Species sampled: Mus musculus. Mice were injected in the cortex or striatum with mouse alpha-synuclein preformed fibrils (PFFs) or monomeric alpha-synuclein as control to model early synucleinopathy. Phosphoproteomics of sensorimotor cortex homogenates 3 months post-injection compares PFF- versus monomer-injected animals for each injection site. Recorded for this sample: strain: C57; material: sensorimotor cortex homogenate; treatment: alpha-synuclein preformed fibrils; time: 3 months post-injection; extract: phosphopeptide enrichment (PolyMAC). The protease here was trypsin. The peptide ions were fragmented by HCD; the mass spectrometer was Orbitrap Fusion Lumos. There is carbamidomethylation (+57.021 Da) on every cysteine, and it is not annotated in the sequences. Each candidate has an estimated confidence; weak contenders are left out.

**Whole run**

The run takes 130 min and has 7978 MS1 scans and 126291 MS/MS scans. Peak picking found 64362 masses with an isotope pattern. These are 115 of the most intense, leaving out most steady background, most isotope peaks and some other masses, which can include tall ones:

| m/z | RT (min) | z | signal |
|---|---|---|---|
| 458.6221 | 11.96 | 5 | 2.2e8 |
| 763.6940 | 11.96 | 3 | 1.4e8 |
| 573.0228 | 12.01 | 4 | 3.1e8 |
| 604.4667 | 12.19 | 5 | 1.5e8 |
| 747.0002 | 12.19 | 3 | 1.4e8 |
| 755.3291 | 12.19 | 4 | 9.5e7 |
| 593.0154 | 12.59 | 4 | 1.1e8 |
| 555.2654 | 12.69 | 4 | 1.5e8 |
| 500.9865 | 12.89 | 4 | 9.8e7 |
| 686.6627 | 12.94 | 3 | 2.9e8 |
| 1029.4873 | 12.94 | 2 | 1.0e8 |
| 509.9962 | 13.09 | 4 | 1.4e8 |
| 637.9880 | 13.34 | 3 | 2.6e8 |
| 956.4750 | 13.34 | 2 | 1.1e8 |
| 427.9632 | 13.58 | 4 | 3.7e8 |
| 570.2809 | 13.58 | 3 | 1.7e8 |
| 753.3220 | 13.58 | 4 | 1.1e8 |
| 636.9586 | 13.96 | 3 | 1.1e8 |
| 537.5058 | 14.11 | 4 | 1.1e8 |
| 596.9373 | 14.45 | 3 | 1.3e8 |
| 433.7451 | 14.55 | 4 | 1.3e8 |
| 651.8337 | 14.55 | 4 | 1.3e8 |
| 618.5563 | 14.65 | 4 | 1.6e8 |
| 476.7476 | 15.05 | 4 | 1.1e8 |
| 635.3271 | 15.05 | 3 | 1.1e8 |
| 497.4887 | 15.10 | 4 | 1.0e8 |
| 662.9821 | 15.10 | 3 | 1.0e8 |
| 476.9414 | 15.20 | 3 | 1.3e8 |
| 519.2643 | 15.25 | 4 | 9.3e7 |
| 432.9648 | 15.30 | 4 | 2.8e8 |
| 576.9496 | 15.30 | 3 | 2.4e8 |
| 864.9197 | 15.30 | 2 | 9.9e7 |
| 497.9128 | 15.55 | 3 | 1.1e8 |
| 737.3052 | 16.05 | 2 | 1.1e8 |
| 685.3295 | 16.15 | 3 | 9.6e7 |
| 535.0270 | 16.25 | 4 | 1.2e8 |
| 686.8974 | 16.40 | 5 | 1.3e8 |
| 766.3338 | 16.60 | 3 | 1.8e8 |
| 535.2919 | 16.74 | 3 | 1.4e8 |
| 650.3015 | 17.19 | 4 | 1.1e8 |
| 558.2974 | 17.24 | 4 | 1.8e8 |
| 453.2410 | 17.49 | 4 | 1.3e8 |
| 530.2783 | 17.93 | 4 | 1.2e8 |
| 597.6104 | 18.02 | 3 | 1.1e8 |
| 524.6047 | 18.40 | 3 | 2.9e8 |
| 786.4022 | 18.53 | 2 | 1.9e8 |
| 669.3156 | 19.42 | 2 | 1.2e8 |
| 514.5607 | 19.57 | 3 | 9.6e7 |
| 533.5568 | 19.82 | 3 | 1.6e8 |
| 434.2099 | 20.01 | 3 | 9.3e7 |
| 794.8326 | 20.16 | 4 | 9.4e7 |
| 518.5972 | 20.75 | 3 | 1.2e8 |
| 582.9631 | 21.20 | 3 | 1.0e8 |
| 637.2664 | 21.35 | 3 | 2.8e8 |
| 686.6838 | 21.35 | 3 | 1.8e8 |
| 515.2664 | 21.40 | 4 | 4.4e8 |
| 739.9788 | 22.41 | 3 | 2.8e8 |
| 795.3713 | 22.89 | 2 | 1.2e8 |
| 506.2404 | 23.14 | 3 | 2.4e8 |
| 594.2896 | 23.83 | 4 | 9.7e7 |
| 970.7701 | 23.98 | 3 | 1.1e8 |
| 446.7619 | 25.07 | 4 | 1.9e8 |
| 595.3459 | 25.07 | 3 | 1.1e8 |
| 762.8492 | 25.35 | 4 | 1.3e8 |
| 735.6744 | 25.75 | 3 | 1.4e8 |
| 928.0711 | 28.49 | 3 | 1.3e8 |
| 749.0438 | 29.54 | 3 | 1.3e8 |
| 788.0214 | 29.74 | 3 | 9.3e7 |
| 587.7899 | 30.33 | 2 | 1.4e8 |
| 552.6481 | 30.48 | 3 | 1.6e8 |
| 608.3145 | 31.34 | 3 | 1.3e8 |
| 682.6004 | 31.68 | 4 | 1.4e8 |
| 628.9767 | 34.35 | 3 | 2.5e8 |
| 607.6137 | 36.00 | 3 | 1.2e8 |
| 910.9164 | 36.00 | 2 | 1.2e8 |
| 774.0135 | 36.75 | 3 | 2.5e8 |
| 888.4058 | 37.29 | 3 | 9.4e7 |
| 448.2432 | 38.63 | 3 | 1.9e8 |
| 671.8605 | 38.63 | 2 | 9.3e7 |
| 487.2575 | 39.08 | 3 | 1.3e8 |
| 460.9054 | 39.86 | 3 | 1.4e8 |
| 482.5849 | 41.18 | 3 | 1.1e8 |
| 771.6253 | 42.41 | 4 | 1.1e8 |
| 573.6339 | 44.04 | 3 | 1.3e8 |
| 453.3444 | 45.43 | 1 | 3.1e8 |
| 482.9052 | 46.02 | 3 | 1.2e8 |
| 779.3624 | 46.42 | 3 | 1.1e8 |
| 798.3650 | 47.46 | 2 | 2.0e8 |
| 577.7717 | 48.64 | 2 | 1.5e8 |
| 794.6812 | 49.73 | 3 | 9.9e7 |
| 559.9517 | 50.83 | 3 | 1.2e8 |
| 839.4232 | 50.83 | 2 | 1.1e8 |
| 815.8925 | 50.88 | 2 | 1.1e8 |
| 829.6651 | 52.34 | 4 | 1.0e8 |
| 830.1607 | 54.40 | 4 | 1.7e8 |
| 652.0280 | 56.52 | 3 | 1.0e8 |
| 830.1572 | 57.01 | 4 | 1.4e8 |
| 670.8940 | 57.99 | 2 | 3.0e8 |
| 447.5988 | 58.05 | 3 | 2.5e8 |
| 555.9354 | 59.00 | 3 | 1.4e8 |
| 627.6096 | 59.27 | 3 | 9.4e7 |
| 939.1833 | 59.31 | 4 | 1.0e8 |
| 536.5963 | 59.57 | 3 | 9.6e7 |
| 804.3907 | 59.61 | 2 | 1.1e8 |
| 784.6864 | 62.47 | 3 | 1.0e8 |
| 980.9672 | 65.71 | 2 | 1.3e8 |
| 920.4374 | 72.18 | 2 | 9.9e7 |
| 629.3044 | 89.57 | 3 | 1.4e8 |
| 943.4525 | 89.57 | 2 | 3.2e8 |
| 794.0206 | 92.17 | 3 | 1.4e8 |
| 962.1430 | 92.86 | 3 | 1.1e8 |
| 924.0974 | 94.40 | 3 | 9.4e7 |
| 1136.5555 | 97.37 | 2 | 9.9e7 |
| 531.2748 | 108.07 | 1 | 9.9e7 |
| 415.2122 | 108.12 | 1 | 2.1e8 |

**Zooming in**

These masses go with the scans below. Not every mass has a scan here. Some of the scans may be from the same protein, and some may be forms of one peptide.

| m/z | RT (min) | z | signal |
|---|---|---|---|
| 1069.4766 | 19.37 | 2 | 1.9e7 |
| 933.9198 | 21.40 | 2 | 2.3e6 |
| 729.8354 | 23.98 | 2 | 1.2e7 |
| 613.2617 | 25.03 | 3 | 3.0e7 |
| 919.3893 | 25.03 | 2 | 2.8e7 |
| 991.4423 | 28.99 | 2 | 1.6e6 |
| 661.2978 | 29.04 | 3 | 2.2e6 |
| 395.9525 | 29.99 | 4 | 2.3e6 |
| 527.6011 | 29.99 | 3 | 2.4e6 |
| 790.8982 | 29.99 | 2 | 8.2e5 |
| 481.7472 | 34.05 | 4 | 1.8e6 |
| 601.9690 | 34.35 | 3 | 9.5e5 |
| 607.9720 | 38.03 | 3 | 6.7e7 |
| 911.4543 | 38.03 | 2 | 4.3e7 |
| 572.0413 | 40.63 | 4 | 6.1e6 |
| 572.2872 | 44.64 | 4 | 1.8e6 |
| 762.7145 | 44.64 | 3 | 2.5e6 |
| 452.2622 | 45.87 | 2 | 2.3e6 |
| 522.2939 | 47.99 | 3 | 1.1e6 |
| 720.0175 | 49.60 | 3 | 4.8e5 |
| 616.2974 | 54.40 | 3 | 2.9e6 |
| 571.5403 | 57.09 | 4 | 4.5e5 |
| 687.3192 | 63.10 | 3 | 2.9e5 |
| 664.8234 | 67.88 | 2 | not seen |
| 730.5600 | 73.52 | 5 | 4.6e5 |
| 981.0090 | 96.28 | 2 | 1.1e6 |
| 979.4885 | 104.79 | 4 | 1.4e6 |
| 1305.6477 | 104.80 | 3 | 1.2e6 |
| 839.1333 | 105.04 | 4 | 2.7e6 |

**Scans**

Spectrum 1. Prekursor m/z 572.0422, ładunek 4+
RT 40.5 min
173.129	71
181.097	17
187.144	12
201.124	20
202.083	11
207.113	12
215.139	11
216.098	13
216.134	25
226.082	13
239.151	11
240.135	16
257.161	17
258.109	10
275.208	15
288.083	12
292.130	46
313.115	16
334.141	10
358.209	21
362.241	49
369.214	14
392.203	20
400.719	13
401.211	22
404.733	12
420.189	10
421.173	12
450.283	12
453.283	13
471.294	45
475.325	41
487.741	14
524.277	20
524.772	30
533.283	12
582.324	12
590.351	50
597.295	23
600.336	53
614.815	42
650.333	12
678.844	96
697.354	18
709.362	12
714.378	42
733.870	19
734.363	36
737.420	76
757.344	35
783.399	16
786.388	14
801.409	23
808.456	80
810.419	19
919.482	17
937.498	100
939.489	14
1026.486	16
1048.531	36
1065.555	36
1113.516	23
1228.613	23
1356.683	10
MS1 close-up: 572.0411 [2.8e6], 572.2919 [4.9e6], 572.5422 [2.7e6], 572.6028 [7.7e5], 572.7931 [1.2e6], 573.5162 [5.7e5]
Fragment matches: 275.208 -> y2+ | 362.241 -> y3+ | 475.325 -> y4+ | 590.351 -> y5+ | 737.420 -> y6+ | 369.214 -> y6++ | 808.456 -> y7+ | 404.733 -> y7++ | 937.498 -> y8+ | 1065.555 -> y9+ | 533.283 -> y9++ | 1228.613 -> y10+ | 614.815 -> y10++ | 650.333 -> y11++ | 1356.683 -> y12+ | 678.844 -> y12++ | 786.388 -> y14++ | 257.161 -> b2+ | 358.209 -> b3+ | 471.294 -> b4+ | 600.336 -> b5+ | 714.378 -> b6+ | 801.409 -> b7+ | 401.211 -> b7++ | 919.482 -> y8-H2O+ | 1048.531 -> y9-NH3+ | 524.277 -> y9-H2O++ | 524.772 -> y9-NH3++ | 733.870 -> y13-H2O++ | 734.363 -> y13-NH3++ | 239.151 -> b2-H2O+ | 240.135 -> b2-NH3+ | 453.283 -> b4-H2O+ | 582.324 -> b5-H2O+ | 697.354 -> b6-NH3+ | 783.399 -> b7-H2O+ | 392.203 -> b7-H2O++ | 173.129 -> int. IS-CO | 187.144 -> int. TI-CO | 201.124 -> int. IS | 202.083 -> int. NS | 215.139 -> int. TI | 216.098 -> int. SQ | 216.134 -> int. SK | 258.109 -> int. QE | 292.130 -> int. YQ | 334.141 -> int. AFD | 420.189 -> int. QGAY | 421.173 -> int. YQE
Interpretation: KQTIENSQGAYQEAFDISKK
Conf.: 99%
Next best: n/a
From: 14-3-3 protein theta (Ywhaq, P68254)

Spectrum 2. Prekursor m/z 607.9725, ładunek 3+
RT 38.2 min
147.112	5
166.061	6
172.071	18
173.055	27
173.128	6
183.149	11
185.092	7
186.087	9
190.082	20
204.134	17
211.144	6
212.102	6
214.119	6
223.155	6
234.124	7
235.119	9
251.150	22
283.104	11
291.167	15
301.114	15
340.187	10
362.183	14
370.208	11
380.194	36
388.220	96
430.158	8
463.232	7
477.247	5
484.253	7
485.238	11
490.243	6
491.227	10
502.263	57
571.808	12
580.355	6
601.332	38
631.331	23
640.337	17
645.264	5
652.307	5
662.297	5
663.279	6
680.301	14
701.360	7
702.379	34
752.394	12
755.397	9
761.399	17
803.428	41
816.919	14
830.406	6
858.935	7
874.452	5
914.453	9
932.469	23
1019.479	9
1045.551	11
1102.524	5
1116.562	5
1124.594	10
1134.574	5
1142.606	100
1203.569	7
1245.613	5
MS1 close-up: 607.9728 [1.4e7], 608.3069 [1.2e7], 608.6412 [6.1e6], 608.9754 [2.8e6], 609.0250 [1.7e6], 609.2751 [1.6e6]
Fragment matches: 147.112 -> y1+ | 204.134 -> y2+ | 291.167 -> y3+ | 388.220 -> y4+ | 502.263 -> y5+ | 601.332 -> y6+ | 702.379 -> y7+ | 803.428 -> y8+ | 932.469 -> y9+ | 1045.551 -> y10+ | 1142.606 -> y11+ | 571.808 -> y11++ | 640.337 -> y12++ | 761.399 -> y14++ | 173.055 -> b2+ | 301.114 -> b3+ | 430.158 -> b4+ | 680.301 -> b6+ | 1019.479 -> b9+ | 370.208 -> y4-H2O+ | 484.253 -> y5-H2O+ | 485.238 -> y5-NH3+ | 914.453 -> y9-H2O+ | 1124.594 -> y11-H2O+ | 631.331 -> y12-H2O++ | 752.394 -> y14-H2O++ | 816.919 -> y15-NH3++ | 283.104 -> b3-H2O+ | 663.279 -> b6-NH3+ | 1102.524 -> b10-H2O+ | 1203.569 -> b11-H2O+ | 652.307 -> b12-NH3++ | 183.149 -> int. PL-CO | 185.092 -> int. PS | 186.087 -> int. GQ | 211.144 -> int. PL | 212.102 -> int. NP | 214.119 -> int. VN | 223.155 -> int. LH-CO | 235.119 -> int. HP | 251.150 -> int. LH | 340.187 -> int. PLE | 362.183 -> int. ELH-H2O | 380.194 -> int. ELH | 477.247 -> int. ELHP
Interpretation: DGQELHPLETTVNPSGK
Conf.: 99%
Next best: n/a
From: Tyrosine-protein phosphatase non-receptor type substrate 1 (Sirpa, P97797)

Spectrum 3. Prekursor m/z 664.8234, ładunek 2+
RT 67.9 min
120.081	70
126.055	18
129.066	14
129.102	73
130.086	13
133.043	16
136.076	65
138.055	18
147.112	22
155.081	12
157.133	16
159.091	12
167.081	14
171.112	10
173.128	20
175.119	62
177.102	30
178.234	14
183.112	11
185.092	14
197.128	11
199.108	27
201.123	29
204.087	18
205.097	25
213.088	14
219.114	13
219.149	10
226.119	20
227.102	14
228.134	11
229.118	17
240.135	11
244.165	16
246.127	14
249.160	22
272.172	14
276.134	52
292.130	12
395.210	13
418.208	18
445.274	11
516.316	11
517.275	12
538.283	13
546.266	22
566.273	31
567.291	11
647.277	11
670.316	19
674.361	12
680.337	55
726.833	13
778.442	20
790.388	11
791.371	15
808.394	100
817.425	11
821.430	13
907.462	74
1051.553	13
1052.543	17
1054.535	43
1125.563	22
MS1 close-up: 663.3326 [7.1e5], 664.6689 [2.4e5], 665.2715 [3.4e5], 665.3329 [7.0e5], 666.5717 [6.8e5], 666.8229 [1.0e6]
Fragment matches: nothing assigned
Interpretation: unassigned

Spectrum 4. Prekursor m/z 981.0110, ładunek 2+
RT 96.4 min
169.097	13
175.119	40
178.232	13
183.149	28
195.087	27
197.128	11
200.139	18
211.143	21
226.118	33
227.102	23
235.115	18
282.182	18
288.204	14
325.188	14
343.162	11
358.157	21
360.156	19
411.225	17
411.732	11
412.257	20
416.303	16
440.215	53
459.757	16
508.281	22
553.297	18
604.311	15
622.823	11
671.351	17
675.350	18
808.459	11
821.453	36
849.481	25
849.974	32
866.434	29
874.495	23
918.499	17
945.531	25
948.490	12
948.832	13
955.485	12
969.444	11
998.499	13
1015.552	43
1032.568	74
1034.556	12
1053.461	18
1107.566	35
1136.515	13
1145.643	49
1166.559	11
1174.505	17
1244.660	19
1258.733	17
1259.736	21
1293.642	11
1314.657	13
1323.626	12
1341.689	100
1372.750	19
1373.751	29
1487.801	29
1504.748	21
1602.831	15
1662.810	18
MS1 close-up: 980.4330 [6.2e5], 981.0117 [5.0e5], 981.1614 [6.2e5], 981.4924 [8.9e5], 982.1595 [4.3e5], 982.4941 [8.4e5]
Fragment matches: 175.119 -> y1+ | 288.204 -> y2+ | 416.303 -> y3+ | 874.495 -> y7+ | 945.531 -> y8+ | 1032.568 -> y9+ | 1145.643 -> y10+ | 1258.733 -> y11+ | 1373.751 -> y12+ | 1487.801 -> y13+ | 849.481 -> y15++ | 360.156 -> b3+ | 1015.552 -> y9-NH3+ | 508.281 -> y9-NH3++ | 998.499 -> b9-NH3+ | 325.188 -> int. PLN | 343.162 -> int. LND | 358.157 -> int. ELD | 440.215 -> int. PLND | 553.297 -> int. PLNDL | 1259.736 -> y11+ 13C
Interpretation: DFPLNDLLSATELDKIR picked at isotope +1
Conf.: 50%
Next best: DFPLN(+0.98)DLLSATELDKIR, 20%; another sequence or form, 30%
Either deamidation, or the instrument picked a heavier isotope.
From: Cytoplasmic dynein 1 heavy chain 1 (Dync1h1, Q9JHU4), if the peptide is right

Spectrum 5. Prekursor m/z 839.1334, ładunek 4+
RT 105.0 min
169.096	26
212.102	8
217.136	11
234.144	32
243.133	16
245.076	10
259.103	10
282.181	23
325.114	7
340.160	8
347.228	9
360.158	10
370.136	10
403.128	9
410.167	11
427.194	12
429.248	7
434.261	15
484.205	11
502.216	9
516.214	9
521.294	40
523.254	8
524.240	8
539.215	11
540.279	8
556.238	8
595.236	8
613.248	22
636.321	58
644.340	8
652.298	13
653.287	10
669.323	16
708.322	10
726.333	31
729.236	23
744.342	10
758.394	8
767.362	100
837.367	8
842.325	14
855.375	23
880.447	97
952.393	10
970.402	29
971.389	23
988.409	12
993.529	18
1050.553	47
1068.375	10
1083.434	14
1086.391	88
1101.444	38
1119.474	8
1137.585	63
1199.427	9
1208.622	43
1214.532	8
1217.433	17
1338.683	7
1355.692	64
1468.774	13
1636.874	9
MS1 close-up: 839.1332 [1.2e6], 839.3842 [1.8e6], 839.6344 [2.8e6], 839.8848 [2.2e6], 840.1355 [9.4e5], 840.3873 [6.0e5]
Fragment matches: 234.144 -> y2+ | 347.228 -> y3+ | 434.261 -> y4+ | 521.294 -> y5+ | 636.321 -> y6+ | 767.362 -> y7+ | 880.447 -> y8+ | 993.529 -> y9+ | 1050.553 -> y10+ | 1137.585 -> y11+ | 1208.622 -> y12+ | 1355.692 -> y13+ | 1468.774 -> y14+ | 1636.874 -> y16+ | 729.236 -> b6+ | 842.325 -> b7+ | 1086.391 -> b9+ | 1217.433 -> b10+ | 502.216 -> b5-H3PO4+ | 744.342 -> b7-H3PO4+ | 988.409 -> b9-H3PO4+ | 1068.375 -> b9-H2O+ | 1199.427 -> b10-H2O+ | 169.096 -> int. PA | 212.102 -> int. NP | 243.133 -> int. EL | 245.076 -> int. ED | 259.103 -> int. SGN | 282.181 -> int. PAI | 340.160 -> int. GNPA | 360.158 -> int. DML | 429.248 -> int. PAIF
Interpretation: TTTS(+79.97)EELEDMLESGNPAIFASGIIMDSSISK
Conf.: 40%
Next best: TT(+79.97)TSEELEDMLESGNPAIFASGIIMDSSISK, 25%; TTT(+79.97)SEELEDMLESGNPAIFASGIIMDSSISK, 15%; T(+79.97)TTSEELEDMLESGNPAIFASGIIMDSSISK, 15%
The site of the modification is ambiguous.
From: Syntaxin-1A (Stx1a, O35526)

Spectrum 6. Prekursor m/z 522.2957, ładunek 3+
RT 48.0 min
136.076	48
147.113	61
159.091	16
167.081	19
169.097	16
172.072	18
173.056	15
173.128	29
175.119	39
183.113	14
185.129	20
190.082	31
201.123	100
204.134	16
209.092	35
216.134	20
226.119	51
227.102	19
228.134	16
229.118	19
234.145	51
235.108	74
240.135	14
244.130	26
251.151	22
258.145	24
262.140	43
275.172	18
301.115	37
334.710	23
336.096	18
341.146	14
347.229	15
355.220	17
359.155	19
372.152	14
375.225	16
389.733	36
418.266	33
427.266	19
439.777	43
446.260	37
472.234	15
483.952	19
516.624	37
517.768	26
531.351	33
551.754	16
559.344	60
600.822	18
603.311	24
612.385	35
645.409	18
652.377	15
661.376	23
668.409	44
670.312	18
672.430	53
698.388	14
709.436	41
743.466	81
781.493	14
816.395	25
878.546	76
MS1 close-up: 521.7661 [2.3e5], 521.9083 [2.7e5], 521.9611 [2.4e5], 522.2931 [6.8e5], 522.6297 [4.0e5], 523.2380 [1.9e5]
Fragment matches: 147.113 -> y1+ | 234.145 -> y2+ | 347.229 -> y3+ | 418.266 -> y4+ | 531.351 -> y5+ | 668.409 -> y6+ | 334.710 -> y6++ | 781.493 -> y7+ | 878.546 -> y8+ | 439.777 -> y8++ | 661.376 -> y12++ | 483.952 -> y13+++ | 244.130 -> b2+ | 359.155 -> b3+ | 517.768 -> b9++ | 201.123 -> y4-NH3++ | 652.377 -> y12-H2O++ | 226.119 -> b2-H2O+ | 227.102 -> b2-NH3+ | 341.146 -> b3-H2O+ | 600.822 -> b11-H2O++ | 216.134 -> a2+ | 516.624 -> precursor-NH3+++ | 185.129 -> int. LA | 228.134 -> int. LN | 229.118 -> int. DL | 251.151 -> int. LH | 645.409 -> int. PLHLAI
Interpretation: DKDLNTPLHLAISK
Conf.: 99%
Next best: n/a
From: Serine/threonine-protein phosphatase 6 regulatory ankyrin repeat subunit B (Ankrd44, B2RXR6)

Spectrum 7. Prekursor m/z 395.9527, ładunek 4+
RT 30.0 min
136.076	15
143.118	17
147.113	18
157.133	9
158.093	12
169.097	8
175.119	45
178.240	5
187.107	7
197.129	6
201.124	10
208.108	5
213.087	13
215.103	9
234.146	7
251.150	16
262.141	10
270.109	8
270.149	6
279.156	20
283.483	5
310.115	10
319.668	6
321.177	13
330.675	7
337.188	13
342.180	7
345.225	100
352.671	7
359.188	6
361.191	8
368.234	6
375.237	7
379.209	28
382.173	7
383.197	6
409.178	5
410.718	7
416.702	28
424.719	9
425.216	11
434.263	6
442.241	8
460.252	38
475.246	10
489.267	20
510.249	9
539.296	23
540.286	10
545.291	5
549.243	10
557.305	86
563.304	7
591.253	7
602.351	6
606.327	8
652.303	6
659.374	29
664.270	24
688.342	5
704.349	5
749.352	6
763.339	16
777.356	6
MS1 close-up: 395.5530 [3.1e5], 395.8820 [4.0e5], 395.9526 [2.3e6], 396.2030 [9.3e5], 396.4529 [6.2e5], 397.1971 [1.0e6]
Fragment matches: 175.119 -> y1+ | 345.225 -> y3+ | 460.252 -> y4+ | 557.305 -> y5+ | 279.156 -> y5++ | 688.342 -> y6+ | 215.103 -> b2+ | 409.178 -> b4+ | 652.303 -> b6+ | 383.197 -> b7++ | 158.093 -> y1-NH3+ | 442.241 -> y4-H2O+ | 539.296 -> y5-H2O+ | 540.286 -> y5-NH3+ | 270.149 -> y5-H2O++ | 187.107 -> a2+ | 213.087 -> int. PD | 270.109 -> int. PDG | 310.115 -> int. DGH
Interpretation: VDGHKDIQMPDGIR
Conf.: 99%
Next best: n/a
From: Cytoplasmic dynein 1 heavy chain 1 (Dync1h1, Q9JHU4)

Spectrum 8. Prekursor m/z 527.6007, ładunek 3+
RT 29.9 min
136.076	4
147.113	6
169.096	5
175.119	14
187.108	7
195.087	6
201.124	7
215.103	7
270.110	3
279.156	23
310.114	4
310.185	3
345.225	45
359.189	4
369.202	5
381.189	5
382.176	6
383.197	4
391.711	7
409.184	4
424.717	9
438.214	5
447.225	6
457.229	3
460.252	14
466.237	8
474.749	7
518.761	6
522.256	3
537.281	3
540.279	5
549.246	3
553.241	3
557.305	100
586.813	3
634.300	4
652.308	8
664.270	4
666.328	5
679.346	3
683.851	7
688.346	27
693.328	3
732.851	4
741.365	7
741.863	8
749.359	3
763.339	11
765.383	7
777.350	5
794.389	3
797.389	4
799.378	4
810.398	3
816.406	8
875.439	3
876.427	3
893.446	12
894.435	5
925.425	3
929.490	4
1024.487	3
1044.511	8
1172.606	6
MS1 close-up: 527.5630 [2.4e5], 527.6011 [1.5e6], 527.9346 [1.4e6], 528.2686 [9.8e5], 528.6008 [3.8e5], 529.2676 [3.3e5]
The same neutral mass as scan 7, in a different charge state and at about the same time. Shared peaks include scan 7's b6+, b7++, y1+, y3+, y4+, y5+, y5++ and y6+.
Fragment matches: 175.119 -> y1+ | 345.225 -> y3+ | 460.252 -> y4+ | 557.305 -> y5+ | 279.156 -> y5++ | 688.346 -> y6+ | 816.406 -> y7+ | 929.490 -> y8+ | 1044.511 -> y9+ | 1172.606 -> y10+ | 586.813 -> y10++ | 683.851 -> y12++ | 741.365 -> y13++ | 215.103 -> b2+ | 409.184 -> b4+ | 537.281 -> b5+ | 652.308 -> b6+ | 765.383 -> b7+ | 383.197 -> b7++ | 893.446 -> b8+ | 447.225 -> b8++ | 1024.487 -> b9+ | 540.279 -> y5-NH3+ | 799.378 -> y7-NH3+ | 732.851 -> y13-NH3++ | 634.300 -> b6-H2O+ | 875.439 -> b8-H2O+ | 876.427 -> b8-NH3+ | 187.108 -> a2+ | 381.189 -> a4+ | 195.087 -> int. GH | 270.110 -> int. PDG | 310.114 -> int. DGH | 741.863 -> y13++ 13C
Interpretation: VDGHKDIQMPDGIR
Conf.: 99%
Next best: n/a
From: Cytoplasmic dynein 1 heavy chain 1 (Dync1h1, Q9JHU4)

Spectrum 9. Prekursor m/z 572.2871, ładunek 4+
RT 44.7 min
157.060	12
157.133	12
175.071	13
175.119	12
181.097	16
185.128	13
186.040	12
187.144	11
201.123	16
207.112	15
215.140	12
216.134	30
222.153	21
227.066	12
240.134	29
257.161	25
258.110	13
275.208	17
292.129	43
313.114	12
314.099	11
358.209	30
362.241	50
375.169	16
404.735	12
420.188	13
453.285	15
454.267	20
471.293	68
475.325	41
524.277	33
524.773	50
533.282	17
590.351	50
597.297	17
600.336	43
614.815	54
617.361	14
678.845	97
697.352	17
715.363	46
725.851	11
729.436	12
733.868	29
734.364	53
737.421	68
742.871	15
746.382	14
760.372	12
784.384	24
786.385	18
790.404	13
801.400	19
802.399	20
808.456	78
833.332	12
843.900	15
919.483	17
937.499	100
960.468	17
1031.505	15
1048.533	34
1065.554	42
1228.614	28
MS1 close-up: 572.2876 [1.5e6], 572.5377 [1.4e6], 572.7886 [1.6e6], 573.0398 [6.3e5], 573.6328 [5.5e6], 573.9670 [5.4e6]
Compared with scan 1, this peptide measures about 0.98 Da heavier. Shared peaks include scan 1's y7++, y8+, y9+, y9++, y10+, y10++, y12++ and y14++. Moved by the same mass: that scan's b6+ to 715.363, b7+ to 802.399.
Fragment matches: 275.208 -> y2+ | 362.241 -> y3+ | 475.325 -> y4+ | 590.351 -> y5+ | 737.421 -> y6+ | 808.456 -> y7+ | 404.735 -> y7++ | 937.499 -> y8+ | 1065.554 -> y9+ | 533.282 -> y9++ | 1228.614 -> y10+ | 614.815 -> y10++ | 678.845 -> y12++ | 742.871 -> y13++ | 786.385 -> y14++ | 843.900 -> y15++ | 257.161 -> b2+ | 358.209 -> b3+ | 471.293 -> b4+ | 600.336 -> b5+ | 715.363 -> b6+ | 802.399 -> b7+ | 919.483 -> y8-H2O+ | 1048.533 -> y9-NH3+ | 524.277 -> y9-H2O++ | 524.773 -> y9-NH3++ | 733.868 -> y13-H2O++ | 734.364 -> y13-NH3++ | 240.134 -> b2-NH3+ | 453.285 -> b4-H2O+ | 454.267 -> b4-NH3+ | 697.352 -> b6-H2O+ | 784.384 -> b7-H2O+ | 187.144 -> int. TI-CO | 201.123 -> int. IS | 215.140 -> int. TI | 216.134 -> int. SK | 258.110 -> int. QE | 292.129 -> int. YQ | 420.188 -> int. QGAY
Interpretation: KQTIEN(+0.98)SQGAYQEAFDISKK
Conf.: 99%
Next best: n/a
From: 14-3-3 protein theta (Ywhaq, P68254)

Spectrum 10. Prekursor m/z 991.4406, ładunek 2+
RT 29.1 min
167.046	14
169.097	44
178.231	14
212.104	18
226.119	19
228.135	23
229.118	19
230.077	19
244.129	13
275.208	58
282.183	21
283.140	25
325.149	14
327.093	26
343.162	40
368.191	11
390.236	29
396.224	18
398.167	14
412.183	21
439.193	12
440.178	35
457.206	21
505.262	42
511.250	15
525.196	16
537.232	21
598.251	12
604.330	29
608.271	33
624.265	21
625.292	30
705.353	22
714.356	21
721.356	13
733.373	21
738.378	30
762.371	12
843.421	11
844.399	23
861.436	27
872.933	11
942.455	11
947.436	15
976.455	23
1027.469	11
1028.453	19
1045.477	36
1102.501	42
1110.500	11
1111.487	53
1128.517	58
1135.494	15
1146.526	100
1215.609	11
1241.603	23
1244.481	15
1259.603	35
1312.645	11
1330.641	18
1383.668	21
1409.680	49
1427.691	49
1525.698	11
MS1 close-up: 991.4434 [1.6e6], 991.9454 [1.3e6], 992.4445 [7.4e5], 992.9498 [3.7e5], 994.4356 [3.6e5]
Fragment matches: 275.208 -> y2+ | 390.236 -> y3+ | 505.262 -> y4+ | 604.330 -> y5+ | 733.373 -> y6+ | 861.436 -> y7+ | 976.455 -> y8+ | 228.135 -> b3+ | 343.162 -> b4+ | 457.206 -> b5+ | 625.292 -> b7+ | 738.378 -> b8+ | 843.421 -> y7-H2O+ | 844.399 -> y7-NH3+ | 1045.477 -> y9-H3PO4+ | 1146.526 -> y10-H3PO4+ | 1259.603 -> y11-H3PO4+ | 1330.641 -> y12-H3PO4+ | 1427.691 -> y13-H3PO4+ | 714.356 -> y13-H3PO4++ | 325.149 -> b4-H2O+ | 439.193 -> b5-H2O+ | 440.178 -> b5-NH3+ | 537.232 -> b6-NH3+ | 608.271 -> b7-NH3+ | 721.356 -> b8-NH3+ | 942.455 -> precursor-H3PO4++ | 169.097 -> int. PA | 212.104 -> int. NP | 229.118 -> int. ID | 230.077 -> int. DN | 244.129 -> int. DK | 282.183 -> int. PAI | 283.140 -> int. NPA | 396.224 -> int. NPAI | 398.167 -> int. DNPA
Interpretation: GGIDNPAITS(+79.97)DQEVDDKK
Conf.: 98%
Next best: n/a
From: Rho GTPase-activating protein 5 (Arhgap5, P97393)

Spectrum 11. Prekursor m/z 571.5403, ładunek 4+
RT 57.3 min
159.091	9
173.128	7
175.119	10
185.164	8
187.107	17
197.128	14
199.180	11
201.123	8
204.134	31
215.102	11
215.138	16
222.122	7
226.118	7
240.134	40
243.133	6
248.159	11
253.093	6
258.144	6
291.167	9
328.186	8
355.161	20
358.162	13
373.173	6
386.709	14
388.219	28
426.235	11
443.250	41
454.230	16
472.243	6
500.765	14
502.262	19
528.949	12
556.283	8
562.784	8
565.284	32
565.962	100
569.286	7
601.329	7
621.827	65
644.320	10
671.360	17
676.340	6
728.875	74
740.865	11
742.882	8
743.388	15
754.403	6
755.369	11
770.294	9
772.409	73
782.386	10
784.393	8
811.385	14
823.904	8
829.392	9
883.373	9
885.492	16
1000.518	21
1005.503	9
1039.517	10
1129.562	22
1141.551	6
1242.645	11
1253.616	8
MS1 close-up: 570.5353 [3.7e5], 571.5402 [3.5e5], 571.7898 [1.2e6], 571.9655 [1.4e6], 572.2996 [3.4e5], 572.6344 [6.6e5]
Against scan 2, the neutral mass is about 461.24 Da heavier. Shared peaks include that scan's y2+, y3+, y4+, y5+ and y6+. Moved by the same mass: scan 2's b6+ to 1141.551 (b9+ here).
Fragment matches: 204.134 -> y2+ | 291.167 -> y3+ | 388.219 -> y4+ | 502.262 -> y5+ | 601.329 -> y6+ | 1141.551 -> b9+ | 676.340 -> b11++ | 740.865 -> b12++ | 187.107 -> y2-NH3+ | 373.173 -> b6-NH3++ | 782.386 -> b13-H2O++ | 159.091 -> imm. W
Interpretation: WFKDGQELHPLETTVNPSGK
Conf.: 90%
Next best: n/a
From: Tyrosine-protein phosphatase non-receptor type substrate 1 (Sirpa, P97797)
Probable second peptide in the scan: EKDVLEDIPRWEGK/3 at m/z 571.97, with 258.144 -> b2+ | 472.243 -> b4+ | 772.409 -> y6+ | 829.392 -> b7+ | 885.492 -> y7+ | 1000.518 -> y8+ | 1129.562 -> y9+ | 1242.645 -> y10+

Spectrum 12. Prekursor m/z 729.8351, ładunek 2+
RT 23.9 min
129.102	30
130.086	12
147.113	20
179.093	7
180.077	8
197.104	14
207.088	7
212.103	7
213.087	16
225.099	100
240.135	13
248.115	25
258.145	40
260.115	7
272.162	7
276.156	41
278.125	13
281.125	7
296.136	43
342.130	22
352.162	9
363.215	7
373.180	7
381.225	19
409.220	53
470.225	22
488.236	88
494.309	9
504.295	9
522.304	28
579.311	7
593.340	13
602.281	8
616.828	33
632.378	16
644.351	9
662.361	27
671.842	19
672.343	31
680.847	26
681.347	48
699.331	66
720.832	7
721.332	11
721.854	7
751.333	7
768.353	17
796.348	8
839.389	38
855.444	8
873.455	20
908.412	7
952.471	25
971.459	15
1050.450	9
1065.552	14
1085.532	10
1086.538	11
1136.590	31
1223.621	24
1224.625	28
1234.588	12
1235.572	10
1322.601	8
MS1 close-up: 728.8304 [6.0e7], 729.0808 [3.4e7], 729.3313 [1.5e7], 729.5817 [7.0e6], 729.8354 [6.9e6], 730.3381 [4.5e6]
Fragment matches: 147.113 -> y1+ | 276.156 -> y2+ | 488.236 -> y4+ | 602.281 -> y5+ | 699.331 -> y6+ | 1050.450 -> y9+ | 225.099 -> b2+ | 296.136 -> b3+ | 409.220 -> b4+ | 522.304 -> b5+ | 593.340 -> b6+ | 129.102 -> y1-H2O+ | 130.086 -> y1-NH3+ | 258.145 -> y2-H2O+ | 470.225 -> y4-H2O+ | 768.353 -> y7-H3PO4+ | 952.471 -> y9-H3PO4+ | 1065.552 -> y10-H3PO4+ | 1136.590 -> y11-H3PO4+ | 1223.621 -> y12-H3PO4+ | 207.088 -> b2-H2O+ | 278.125 -> b3-H2O+ | 504.295 -> b5-H2O+ | 662.361 -> b7-H3PO4+ | 839.389 -> b8-H2O+ | 873.455 -> b9-H3PO4+ | 1085.532 -> b11-H3PO4+ | 197.104 -> a2+ | 381.225 -> a4+ | 494.309 -> a5+ | 680.847 -> precursor-H3PO4++ | 720.832 -> precursor-H2O++ | 212.103 -> int. PN | 213.087 -> int. PD | 272.162 -> int. SAI | 342.130 -> int. PDE | 721.332 -> precursor-H2O++ 13C | 1086.538 -> b11-H3PO4+ 13C | 1224.625 -> y12-H3PO4+ 13C
Interpretation: HSAILAS(+79.97)PNPDEK
Conf.: 99%
Next best: n/a
From: Syntaxin-1A (Stx1a, O35526)

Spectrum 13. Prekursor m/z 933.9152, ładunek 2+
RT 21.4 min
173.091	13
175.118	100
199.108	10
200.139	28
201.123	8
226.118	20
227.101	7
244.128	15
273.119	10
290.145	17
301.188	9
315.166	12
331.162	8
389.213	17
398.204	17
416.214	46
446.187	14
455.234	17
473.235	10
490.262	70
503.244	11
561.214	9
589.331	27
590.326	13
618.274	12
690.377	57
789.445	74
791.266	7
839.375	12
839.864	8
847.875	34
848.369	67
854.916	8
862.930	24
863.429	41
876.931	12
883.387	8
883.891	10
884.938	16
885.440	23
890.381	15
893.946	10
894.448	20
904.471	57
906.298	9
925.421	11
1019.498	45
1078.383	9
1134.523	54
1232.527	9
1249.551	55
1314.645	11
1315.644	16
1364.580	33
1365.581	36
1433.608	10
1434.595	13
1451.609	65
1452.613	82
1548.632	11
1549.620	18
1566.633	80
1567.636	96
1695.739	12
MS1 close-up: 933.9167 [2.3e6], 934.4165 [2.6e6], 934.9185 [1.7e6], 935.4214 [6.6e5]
Fragment matches: 175.118 -> y1+ | 290.145 -> y2+ | 389.213 -> y3+ | 490.262 -> y4+ | 589.331 -> y5+ | 690.377 -> y6+ | 789.445 -> y7+ | 904.471 -> y8+ | 1019.498 -> y9+ | 1134.523 -> y10+ | 1249.551 -> y11+ | 1364.580 -> y12+ | 1451.609 -> y13+ | 1566.633 -> y14+ | 847.875 -> y15++ | 883.387 -> y16++ | 173.091 -> b2+ | 301.188 -> b3+ | 416.214 -> b4+ | 503.244 -> b5+ | 618.274 -> b6+ | 1078.383 -> b10+ | 273.119 -> y2-NH3+ | 473.235 -> y4-NH3+ | 1232.527 -> y11-NH3+ | 1433.608 -> y13-H2O+ | 1434.595 -> y13-NH3+ | 1548.632 -> y14-H2O+ | 1549.620 -> y14-NH3+ | 398.204 -> b4-H2O+ | 200.139 -> int. AK | 201.123 -> int. VT | 244.128 -> int. KD | 315.166 -> int. AKD | 331.162 -> int. KDS | 446.187 -> int. KDSD | 848.369 -> y15++ 13C | 883.891 -> y16++ 13C | 1365.581 -> y12+ 13C | 1452.613 -> y13+ 13C | 1567.636 -> y14+ 13C
Interpretation: TAKDSDDDDDVTVTVDR
Conf.: 99%
Next best: n/a
From: Syntaxin-1A (Stx1a, O35526)

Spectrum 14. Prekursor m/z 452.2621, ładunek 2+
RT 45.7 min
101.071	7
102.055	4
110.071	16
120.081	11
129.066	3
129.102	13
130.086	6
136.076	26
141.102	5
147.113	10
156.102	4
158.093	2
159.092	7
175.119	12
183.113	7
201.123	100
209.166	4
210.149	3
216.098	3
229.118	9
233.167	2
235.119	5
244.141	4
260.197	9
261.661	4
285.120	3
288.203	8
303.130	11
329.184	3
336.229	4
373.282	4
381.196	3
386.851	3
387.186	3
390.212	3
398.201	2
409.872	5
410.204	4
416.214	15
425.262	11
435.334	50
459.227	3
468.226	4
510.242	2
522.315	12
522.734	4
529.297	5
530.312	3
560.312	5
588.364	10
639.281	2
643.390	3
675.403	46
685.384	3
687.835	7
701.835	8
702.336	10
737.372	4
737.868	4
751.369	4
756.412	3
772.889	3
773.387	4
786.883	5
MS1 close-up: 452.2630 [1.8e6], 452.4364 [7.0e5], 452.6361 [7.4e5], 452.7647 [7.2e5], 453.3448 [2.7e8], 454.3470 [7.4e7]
Fragment matches: 147.113 -> y1+ | 260.197 -> y2+ | 373.282 -> y3+ | 675.403 -> y6+ | 229.118 -> b2+ | 129.102 -> y1-H2O+ | 130.086 -> y1-NH3+ | 201.123 -> a2+ | 285.120 -> int. SSQ-H2O | 303.130 -> int. SSQ | 329.184 -> int. SQL | 416.214 -> int. LSSQ | 101.071 -> imm. Q
Interpretation: DLSSQLLK
Conf.: 75%
Next best: another sequence or form, 25%
From: Cytoplasmic dynein 1 heavy chain 1 (Dync1h1, Q9JHU4), if the peptide is right
Probable second peptide in the scan: SRHEEHERPPFVAYPHLR/5 at m/z 452.23, with 175.119 -> y1+ | 244.141 -> b2+ | 288.203 -> y2+ | 425.262 -> y3+ | 510.242 -> b4+ | 522.315 -> y4+ | 639.281 -> b5+ | 756.412 -> y6+

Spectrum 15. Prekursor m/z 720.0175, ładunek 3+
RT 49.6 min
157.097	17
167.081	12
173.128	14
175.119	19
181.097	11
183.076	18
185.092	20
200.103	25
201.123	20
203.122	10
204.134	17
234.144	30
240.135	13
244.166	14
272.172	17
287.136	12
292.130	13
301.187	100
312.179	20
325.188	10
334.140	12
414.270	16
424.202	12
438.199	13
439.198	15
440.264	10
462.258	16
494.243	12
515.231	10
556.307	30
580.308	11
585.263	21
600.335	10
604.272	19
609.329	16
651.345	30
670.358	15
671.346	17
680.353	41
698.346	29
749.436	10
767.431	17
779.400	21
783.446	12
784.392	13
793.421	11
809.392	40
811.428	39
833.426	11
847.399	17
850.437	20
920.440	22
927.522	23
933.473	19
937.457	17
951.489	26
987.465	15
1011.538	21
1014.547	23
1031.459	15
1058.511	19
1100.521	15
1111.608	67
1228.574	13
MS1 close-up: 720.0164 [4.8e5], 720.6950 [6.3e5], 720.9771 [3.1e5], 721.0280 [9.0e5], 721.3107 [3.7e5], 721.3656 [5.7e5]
Relative to scan 9, the neutral mass is about 128.09 Da lighter. Shared peaks include scan 9's b5+. Shifted by that mass: scan 9's y3+ to 234.144 (y2+ here), y5+ to 462.258 (y4+ here), y6+ to 609.329 (y5+ here), y7+ to 680.353 (y6+ here), y8+ to 809.392 (y7+ here).
Fragment matches: 234.144 -> y2+ | 462.258 -> y4+ | 609.329 -> y5+ | 680.353 -> y6+ | 809.392 -> y7+ | 937.457 -> y8+ | 1100.521 -> y9+ | 1228.574 -> y11+ | 600.335 -> b5+ | 987.465 -> b9+ | 494.243 -> b9++ | 1058.511 -> b10+ | 920.440 -> y8-NH3+ | 240.135 -> b2-NH3+ | 698.346 -> b6-NH3+ | 784.392 -> b7-H2O+ | 292.130 -> int. GAY | 334.140 -> int. AFD
Interpretation: KQTIEN(+0.98)SQGAYQEAFDISK
Conf.: 85%
Next best: KQTIENSQ(+0.98)GAYQEAFDISK, 10%
The site of the modification is ambiguous.
From: 14-3-3 protein theta (Ywhaq, P68254)

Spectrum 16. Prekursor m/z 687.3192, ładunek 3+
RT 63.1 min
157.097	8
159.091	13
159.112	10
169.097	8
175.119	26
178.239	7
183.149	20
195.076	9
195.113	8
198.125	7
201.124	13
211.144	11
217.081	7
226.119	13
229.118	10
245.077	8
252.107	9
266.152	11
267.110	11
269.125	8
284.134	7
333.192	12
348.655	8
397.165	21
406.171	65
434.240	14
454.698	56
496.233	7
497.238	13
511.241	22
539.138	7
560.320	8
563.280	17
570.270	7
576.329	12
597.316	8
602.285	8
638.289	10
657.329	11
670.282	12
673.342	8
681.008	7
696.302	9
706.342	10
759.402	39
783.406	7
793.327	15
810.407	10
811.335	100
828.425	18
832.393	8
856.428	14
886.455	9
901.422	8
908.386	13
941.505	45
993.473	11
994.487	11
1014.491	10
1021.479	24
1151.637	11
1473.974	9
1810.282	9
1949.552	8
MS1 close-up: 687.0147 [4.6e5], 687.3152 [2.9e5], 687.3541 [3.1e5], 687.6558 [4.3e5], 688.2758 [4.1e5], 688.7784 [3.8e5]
Fragment matches: 333.192 -> y2+ | 434.240 -> y3+ | 563.280 -> y4+ | 759.402 -> y6+ | 284.134 -> b5++ | 696.302 -> b6+ | 348.655 -> b6++ | 811.335 -> b7+ | 406.171 -> b7++ | 908.386 -> b8+ | 454.698 -> b8++ | 1021.479 -> b9+ | 511.241 -> b9++ | 828.425 -> y7-H3PO4+ | 941.505 -> y8-H3PO4+ | 1151.637 -> y10-H3PO4+ | 576.329 -> y10-H3PO4++ | 793.327 -> b7-H2O+ | 397.165 -> b7-H2O++ | 602.285 -> b11-H3PO4++ | 993.473 -> a9+ | 183.149 -> int. PL-CO | 201.124 -> int. VE-CO | 211.144 -> int. PL | 217.081 -> int. SE | 229.118 -> int. VE | 245.077 -> int. ED | 159.091 -> imm. W
Interpretation: HRGSEEDPLLS(+79.97)PVETWK
Conf.: 99%
Next best: n/a
From: Rho GTPase-activating protein 5 (Arhgap5, P97393)

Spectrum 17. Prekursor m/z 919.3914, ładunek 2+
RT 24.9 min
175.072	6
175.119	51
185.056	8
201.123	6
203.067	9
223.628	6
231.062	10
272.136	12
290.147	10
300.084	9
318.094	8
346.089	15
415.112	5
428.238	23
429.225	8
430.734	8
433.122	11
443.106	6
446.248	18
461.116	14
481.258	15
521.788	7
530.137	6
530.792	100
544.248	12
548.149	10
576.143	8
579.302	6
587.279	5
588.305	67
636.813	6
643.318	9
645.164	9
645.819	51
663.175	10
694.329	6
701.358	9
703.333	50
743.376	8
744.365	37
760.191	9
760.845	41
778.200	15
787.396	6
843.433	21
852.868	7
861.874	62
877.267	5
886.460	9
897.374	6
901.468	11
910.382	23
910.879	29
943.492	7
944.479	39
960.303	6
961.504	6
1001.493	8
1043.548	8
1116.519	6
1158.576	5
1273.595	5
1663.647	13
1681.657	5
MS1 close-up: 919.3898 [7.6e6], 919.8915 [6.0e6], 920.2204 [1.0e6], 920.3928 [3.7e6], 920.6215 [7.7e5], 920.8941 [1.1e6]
Fragment matches: 175.119 -> y1+ | 290.147 -> y2+ | 446.248 -> y3+ | 961.504 -> y8+ | 481.258 -> y8++ | 530.792 -> y9++ | 588.305 -> y10++ | 645.819 -> y11++ | 703.333 -> y12++ | 760.845 -> y13++ | 861.874 -> y15++ | 203.067 -> b2+ | 318.094 -> b3+ | 433.122 -> b4+ | 548.149 -> b5+ | 663.175 -> b6+ | 778.200 -> b7+ | 877.267 -> b8+ | 1663.647 -> b15+ | 272.136 -> y2-H2O+ | 428.238 -> y3-H2O+ | 429.225 -> y3-NH3+ | 544.248 -> y4-NH3+ | 643.318 -> y5-NH3+ | 743.376 -> y6-H2O+ | 744.365 -> y6-NH3+ | 843.433 -> y7-NH3+ | 943.492 -> y8-H2O+ | 944.479 -> y8-NH3+ | 1043.548 -> y9-NH3+ | 521.788 -> y9-H2O++ | 1158.576 -> y10-NH3+ | 579.302 -> y10-H2O++ | 1273.595 -> y11-NH3+ | 636.813 -> y11-H2O++ | 694.329 -> y12-H2O++ | 852.868 -> y15-H2O++ | 185.056 -> b2-H2O+ | 300.084 -> b3-H2O+ | 415.112 -> b4-H2O+ | 530.137 -> b5-H2O+ | 645.164 -> b6-H2O+ | 760.191 -> b7-H2O+ | 960.303 -> b9-H2O+ | 175.072 -> a2+ | 910.382 -> precursor-H2O++ | 910.879 -> precursor-NH3++ | 201.123 -> int. VT | 231.062 -> int. DD | 346.089 -> int. DDD | 461.116 -> int. DDDD
Interpretation: DSDDDDDVTVTVDRDR
Conf.: 99%
Next best: n/a
From: Syntaxin-1A (Stx1a, O35526)

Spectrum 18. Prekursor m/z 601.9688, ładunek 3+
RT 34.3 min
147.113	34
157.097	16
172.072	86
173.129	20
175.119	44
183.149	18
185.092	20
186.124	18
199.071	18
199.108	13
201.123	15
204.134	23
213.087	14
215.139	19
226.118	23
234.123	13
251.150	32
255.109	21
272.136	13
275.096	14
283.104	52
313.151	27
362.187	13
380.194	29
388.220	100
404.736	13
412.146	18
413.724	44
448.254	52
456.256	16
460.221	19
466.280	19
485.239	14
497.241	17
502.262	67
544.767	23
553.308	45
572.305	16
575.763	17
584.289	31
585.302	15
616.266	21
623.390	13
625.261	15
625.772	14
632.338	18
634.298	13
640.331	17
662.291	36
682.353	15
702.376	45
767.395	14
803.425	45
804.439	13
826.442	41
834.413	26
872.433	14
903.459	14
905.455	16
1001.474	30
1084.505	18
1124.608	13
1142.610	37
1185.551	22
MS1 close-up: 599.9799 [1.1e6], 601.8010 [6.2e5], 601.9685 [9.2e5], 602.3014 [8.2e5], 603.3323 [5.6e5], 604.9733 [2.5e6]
Relative to scan 2, this peptide measures about 18.01 Da lighter. Shared peaks include that scan's y1+, y2+, y4+, y5+, y7+, y8+, y11+ and y12++. Moved by the same mass: that scan's b3+ to 283.104, b4+ to 412.146, b6+ to 662.291, b9+ to 1001.474.
Fragment matches: 147.113 -> y1+ | 204.134 -> y2+ | 388.220 -> y4+ | 502.262 -> y5+ | 702.376 -> y7+ | 803.425 -> y8+ | 1142.610 -> y11+ | 640.331 -> y12++ | 283.104 -> b3+ | 412.146 -> b4+ | 662.291 -> b6+ | 872.433 -> b8+ | 1001.474 -> b9+ | 186.124 -> y2-H2O+ | 485.239 -> y5-NH3+ | 1124.608 -> y11-H2O+ | 1084.505 -> b10-H2O+ | 1185.551 -> b11-H2O+ | 255.109 -> a3+ | 634.298 -> a6+ | 380.194 -> int. ELH
Interpretation: D(-18.01)GQELHPLETTVNPSGK
Conf.: 80%
Next best: DGQE(-18.01)LHPLETTVNPSGK, 5%; another sequence or form, 15%
The site of the modification is ambiguous.
From: Tyrosine-protein phosphatase non-receptor type substrate 1 (Sirpa, P97797)

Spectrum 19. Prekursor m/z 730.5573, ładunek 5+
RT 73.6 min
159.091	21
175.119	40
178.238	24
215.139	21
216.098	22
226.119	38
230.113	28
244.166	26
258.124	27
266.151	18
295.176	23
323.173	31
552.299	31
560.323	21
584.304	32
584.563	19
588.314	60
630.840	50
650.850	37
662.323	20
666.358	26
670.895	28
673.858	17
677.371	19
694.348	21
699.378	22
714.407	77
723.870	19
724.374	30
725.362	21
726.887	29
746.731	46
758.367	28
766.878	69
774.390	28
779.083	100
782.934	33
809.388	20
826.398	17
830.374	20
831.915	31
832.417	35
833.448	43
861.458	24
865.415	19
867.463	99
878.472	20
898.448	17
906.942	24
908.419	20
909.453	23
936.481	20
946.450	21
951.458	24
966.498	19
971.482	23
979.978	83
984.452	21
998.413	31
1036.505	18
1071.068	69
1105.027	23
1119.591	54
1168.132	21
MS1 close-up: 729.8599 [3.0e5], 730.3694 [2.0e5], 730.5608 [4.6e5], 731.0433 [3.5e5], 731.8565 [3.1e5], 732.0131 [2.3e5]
Fragment matches: 244.166 -> y2+ | 584.304 -> y6+ | 936.481 -> y9+ | 630.840 -> y12++ | 666.358 -> y13++ | 723.870 -> y14++ | 774.390 -> y15++ | 831.915 -> y16++ | 258.124 -> b2+ | 699.378 -> b6+ | 861.458 -> b16-H2O++ | 159.091 -> imm. W | 724.374 -> y14++ 13C | 832.417 -> y16++ 13C
Interpretation: AWTQVLLGQAEDKAEVDMDTDAPQVSHKPGGEPK picked at isotope +1
Conf.: 55%
Next best: AWTQVLLGQ(+0.98)AEDKAEVDMDTDAPQVSHKPGGEPK, 25%; another sequence or form, 20%
Either deamidation, or the instrument picked a heavier isotope.
From: Cytoplasmic dynein 1 heavy chain 1 (Dync1h1, Q9JHU4), if the peptide is right

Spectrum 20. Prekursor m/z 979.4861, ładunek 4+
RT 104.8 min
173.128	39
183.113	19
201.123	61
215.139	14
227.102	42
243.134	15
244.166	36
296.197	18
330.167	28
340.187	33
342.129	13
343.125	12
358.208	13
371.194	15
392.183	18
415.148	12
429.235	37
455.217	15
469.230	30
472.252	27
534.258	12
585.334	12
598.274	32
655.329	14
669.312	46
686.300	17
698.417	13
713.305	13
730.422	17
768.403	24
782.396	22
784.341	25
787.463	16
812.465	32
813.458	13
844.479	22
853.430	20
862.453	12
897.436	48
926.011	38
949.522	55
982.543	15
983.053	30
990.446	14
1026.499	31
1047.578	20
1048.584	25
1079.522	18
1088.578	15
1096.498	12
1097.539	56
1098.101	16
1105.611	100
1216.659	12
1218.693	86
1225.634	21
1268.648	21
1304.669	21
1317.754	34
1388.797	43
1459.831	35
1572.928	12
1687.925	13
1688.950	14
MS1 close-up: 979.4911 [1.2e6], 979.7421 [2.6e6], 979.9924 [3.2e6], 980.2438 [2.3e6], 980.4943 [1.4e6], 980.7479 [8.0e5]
Fragment matches: 244.166 -> y2+ | 358.208 -> y3+ | 472.252 -> y4+ | 585.334 -> y5+ | 698.417 -> y6+ | 812.465 -> y7+ | 949.522 -> y8+ | 1048.584 -> y9+ | 1105.611 -> y10+ | 1218.693 -> y11+ | 1317.754 -> y12+ | 1388.797 -> y13+ | 1459.831 -> y14+ | 730.422 -> y14++ | 1572.928 -> y15+ | 844.479 -> y16++ | 926.011 -> y17++ | 982.543 -> y18++ | 201.123 -> b2+ | 429.235 -> b4+ | 655.329 -> b6+ | 768.403 -> b7+ | 1026.499 -> b9+ | 1097.539 -> b10+ | 455.217 -> y4-NH3+ | 1088.578 -> y10-NH3+ | 1268.648 -> y24-H3PO4++ | 183.113 -> b2-H2O+ | 296.197 -> b3-H2O+ | 1079.522 -> b10-H2O+ | 173.128 -> a2+ | 215.139 -> int. TL | 227.102 -> int. PE | 243.134 -> int. EL | 330.167 -> int. TLD | 340.187 -> int. PEL | 342.129 -> int. DPE | 371.194 -> int. DLAA | 392.183 -> int. LYD | 469.230 -> int. PELE | 598.274 -> int. PELEE | 669.312 -> int. PELEEA | 983.053 -> y18++ 13C
Interpretation: VTLDPELEEALASAS(+79.97)DTELYDLAAVLGVHNLLNNPK
Conf.: 40%
Next best: VTLDPELEEALAS(+79.97)ASDTELYDLAAVLGVHNLLNNPK, 35%; VTLDPELEEALASASDT(+79.97)ELYDLAAVLGVHNLLNNPK, 20%
The site of the modification is ambiguous.
From: Tropomodulin-2 (Tmod2, Q9JKK7)

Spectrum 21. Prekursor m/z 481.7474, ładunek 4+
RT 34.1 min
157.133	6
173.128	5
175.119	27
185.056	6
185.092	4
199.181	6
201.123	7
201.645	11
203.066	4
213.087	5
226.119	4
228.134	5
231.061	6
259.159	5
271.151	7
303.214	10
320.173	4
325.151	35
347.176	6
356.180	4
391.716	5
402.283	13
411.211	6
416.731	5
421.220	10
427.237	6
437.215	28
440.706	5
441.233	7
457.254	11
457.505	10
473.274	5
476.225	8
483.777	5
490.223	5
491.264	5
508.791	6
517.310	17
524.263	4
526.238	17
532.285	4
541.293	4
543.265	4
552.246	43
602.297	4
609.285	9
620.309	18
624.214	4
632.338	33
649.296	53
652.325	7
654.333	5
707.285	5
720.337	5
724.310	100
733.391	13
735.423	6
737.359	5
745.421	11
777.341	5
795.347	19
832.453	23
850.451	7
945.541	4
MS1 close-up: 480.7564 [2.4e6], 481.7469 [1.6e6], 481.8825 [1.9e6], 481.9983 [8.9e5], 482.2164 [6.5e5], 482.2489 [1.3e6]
Fragment matches: 175.119 -> y1+ | 632.338 -> b6+ | 745.421 -> b7+ | 832.453 -> b8+ | 416.731 -> b8++ | 737.359 -> b13++ | 457.254 -> precursor-H3PO4++++ | 457.505 -> precursor-H3PO4++++ 13C
Interpretation: M(+15.99)KSVGILSPSY(+79.97)TLLYR
Conf.: 65%
Next best: M(+15.99)KSVGILSPSYT(+79.97)LLYR, 10%; M(+15.99)KSVGILSPS(+79.97)YTLLYR, 5%; M(+15.99)KSVGILSPSYTLLY(+79.97)R, 5%
The site of the modification is ambiguous.
From: DENN domain-containing protein 11 (Dennd11, Q3UHG7)

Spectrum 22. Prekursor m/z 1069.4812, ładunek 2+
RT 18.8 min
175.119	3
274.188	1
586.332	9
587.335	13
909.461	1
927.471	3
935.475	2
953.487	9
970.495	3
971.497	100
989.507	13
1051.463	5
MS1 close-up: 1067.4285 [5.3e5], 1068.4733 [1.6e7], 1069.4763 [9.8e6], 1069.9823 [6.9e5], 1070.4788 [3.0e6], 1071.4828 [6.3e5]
Fragment matches: 175.119 -> y1+
Interpretation: TAKDSDDDDDVTVTVDRDR
Conf.: 60%
Next best: another sequence or form, 40%
From: Syntaxin-1A (Stx1a, O35526), if the peptide is right

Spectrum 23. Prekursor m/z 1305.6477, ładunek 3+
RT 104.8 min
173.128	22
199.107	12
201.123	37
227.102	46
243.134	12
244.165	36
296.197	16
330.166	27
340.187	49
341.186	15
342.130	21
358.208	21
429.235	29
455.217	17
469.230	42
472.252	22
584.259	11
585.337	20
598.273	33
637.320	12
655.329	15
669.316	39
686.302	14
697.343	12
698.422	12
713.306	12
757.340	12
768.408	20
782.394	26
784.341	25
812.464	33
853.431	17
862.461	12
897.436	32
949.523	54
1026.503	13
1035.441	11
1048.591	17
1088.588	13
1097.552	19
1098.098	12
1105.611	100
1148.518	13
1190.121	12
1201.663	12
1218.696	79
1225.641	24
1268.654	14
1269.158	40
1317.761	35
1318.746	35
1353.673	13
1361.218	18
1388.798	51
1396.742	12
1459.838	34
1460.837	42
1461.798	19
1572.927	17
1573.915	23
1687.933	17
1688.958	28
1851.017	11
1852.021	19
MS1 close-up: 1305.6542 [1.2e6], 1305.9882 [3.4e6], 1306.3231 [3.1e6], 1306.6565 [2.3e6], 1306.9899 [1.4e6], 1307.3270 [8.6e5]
Fragment matches: 244.165 -> y2+ | 358.208 -> y3+ | 472.252 -> y4+ | 585.337 -> y5+ | 698.422 -> y6+ | 812.464 -> y7+ | 949.523 -> y8+ | 1048.591 -> y9+ | 1105.611 -> y10+ | 1218.696 -> y11+ | 1317.761 -> y12+ | 1388.798 -> y13+ | 1459.838 -> y14+ | 1572.927 -> y15+ | 1687.933 -> y16+ | 1851.017 -> y17+ | 201.123 -> b2+ | 429.235 -> b4+ | 655.329 -> b6+ | 768.408 -> b7+ | 1026.503 -> b9+ | 341.186 -> y3-NH3+ | 1088.588 -> y10-NH3+ | 1201.663 -> y11-NH3+ | 1268.654 -> y24-H3PO4++ | 296.197 -> b3-H2O+ | 637.320 -> b6-H2O+ | 173.128 -> a2+ | 199.107 -> int. PE-CO | 227.102 -> int. PE | 243.134 -> int. EL | 330.166 -> int. TLD | 340.187 -> int. PEL | 342.130 -> int. DPE | 455.217 -> int. LDPE | 469.230 -> int. PELE | 598.273 -> int. PELEE | 1269.158 -> y24-H3PO4++ 13C | 1460.837 -> y14+ 13C | 1852.021 -> y17+ 13C
Interpretation: VTLDPELEEALASASDT(+79.97)ELYDLAAVLGVHNLLNNPK
Conf.: 40%
Next best: VTLDPELEEALAS(+79.97)ASDTELYDLAAVLGVHNLLNNPK, 30%; VTLDPELEEALASAS(+79.97)DTELYDLAAVLGVHNLLNNPK, 25%
The site of the modification is ambiguous.
From: Tropomodulin-2 (Tmod2, Q9JKK7)

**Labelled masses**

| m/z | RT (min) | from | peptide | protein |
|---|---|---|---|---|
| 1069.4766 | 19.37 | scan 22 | TAKDSDDDDDVTVTVDRDR (uncertain) | Stx1a, if the peptide is right |
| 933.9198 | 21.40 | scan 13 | TAKDSDDDDDVTVTVDR | Stx1a |
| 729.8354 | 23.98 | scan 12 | HSAILAS(+79.97)PNPDEK | Stx1a |
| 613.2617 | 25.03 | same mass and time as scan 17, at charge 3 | DSDDDDDVTVTVDRDR | Stx1a |
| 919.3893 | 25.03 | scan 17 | DSDDDDDVTVTVDRDR | Stx1a |
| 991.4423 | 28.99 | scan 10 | GGIDNPAITS(+79.97)DQEVDDKK | Arhgap5 |
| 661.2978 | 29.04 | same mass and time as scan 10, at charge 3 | GGIDNPAITS(+79.97)DQEVDDKK | Arhgap5 |
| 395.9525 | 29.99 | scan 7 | VDGHKDIQMPDGIR | Dync1h1 |
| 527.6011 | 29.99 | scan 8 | VDGHKDIQMPDGIR | Dync1h1 |
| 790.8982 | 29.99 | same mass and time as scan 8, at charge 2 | VDGHKDIQMPDGIR | Dync1h1 |
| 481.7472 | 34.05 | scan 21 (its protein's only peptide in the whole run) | M(+15.99)KSVGILSPSY(+79.97)TLLYR (site uncertain) | Dennd11 (rests on one peptide) |
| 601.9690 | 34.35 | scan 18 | D(-18.01)GQELHPLETTVNPSGK (site uncertain) | Sirpa |
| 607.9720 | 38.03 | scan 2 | DGQELHPLETTVNPSGK | Sirpa |
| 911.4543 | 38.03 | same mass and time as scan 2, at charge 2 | DGQELHPLETTVNPSGK | Sirpa |
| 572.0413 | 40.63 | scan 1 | KQTIENSQGAYQEAFDISKK | Ywhaq |
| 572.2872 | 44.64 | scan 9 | KQTIEN(+0.98)SQGAYQEAFDISKK | Ywhaq |
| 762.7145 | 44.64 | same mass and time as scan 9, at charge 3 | KQTIEN(+0.98)SQGAYQEAFDISKK | Ywhaq |
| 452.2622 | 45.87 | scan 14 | DLSSQLLK (uncertain) | Dync1h1, if the peptide is right |
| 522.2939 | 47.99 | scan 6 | DKDLNTPLHLAISK | Ankrd44 |
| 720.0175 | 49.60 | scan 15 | KQTIEN(+0.98)SQGAYQEAFDISK (site uncertain) | Ywhaq |
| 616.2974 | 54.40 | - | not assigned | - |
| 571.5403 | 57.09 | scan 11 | WFKDGQELHPLETTVNPSGK | Sirpa |
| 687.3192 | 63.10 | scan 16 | HRGSEEDPLLS(+79.97)PVETWK | Arhgap5 |
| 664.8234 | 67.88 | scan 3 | not assigned | - |
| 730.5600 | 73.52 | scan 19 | AWTQVLLGQAEDKAEVDMDTDAPQVSHKPGGEPK picked at isotope +1 (uncertain) | Dync1h1, if the peptide is right |
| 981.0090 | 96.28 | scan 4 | DFPLNDLLSATELDKIR picked at isotope +1 (uncertain) | Dync1h1, if the peptide is right |
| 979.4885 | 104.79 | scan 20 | VTLDPELEEALASAS(+79.97)DTELYDLAAVLGVHNLLNNPK (site uncertain) | Tmod2 |
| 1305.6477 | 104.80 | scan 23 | VTLDPELEEALASASDT(+79.97)ELYDLAAVLGVHNLLNNPK (site uncertain) | Tmod2 |
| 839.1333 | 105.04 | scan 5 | TTTS(+79.97)EELEDMLESGNPAIFASGIIMDSSISK (site uncertain) | Stx1a |

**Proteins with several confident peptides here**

- Scans 1, 9 and 15: 2 peptides of 14-3-3 protein theta (Ywhaq, P68254). These scans cover residues 139-158 of its 245 residues.
- Scans 2, 11 and 18: 2 peptides of Tyrosine-protein phosphatase non-receptor type substrate 1 (Sirpa, P97797). These scans cover residues 185-204 of its 513 residues.
- Scans 5, 12, 13 and 17: 4 peptides of Syntaxin-1A (Stx1a, O35526). These scans cover residues 10-28, 58-70 and 159-189 of its 288 residues. Scan 22 may belong here too.
- Scans 10 and 16: 2 peptides of Rho GTPase-activating protein 5 (Arhgap5, P97393). These scans cover residues 1193-1227 of its 1503 residues.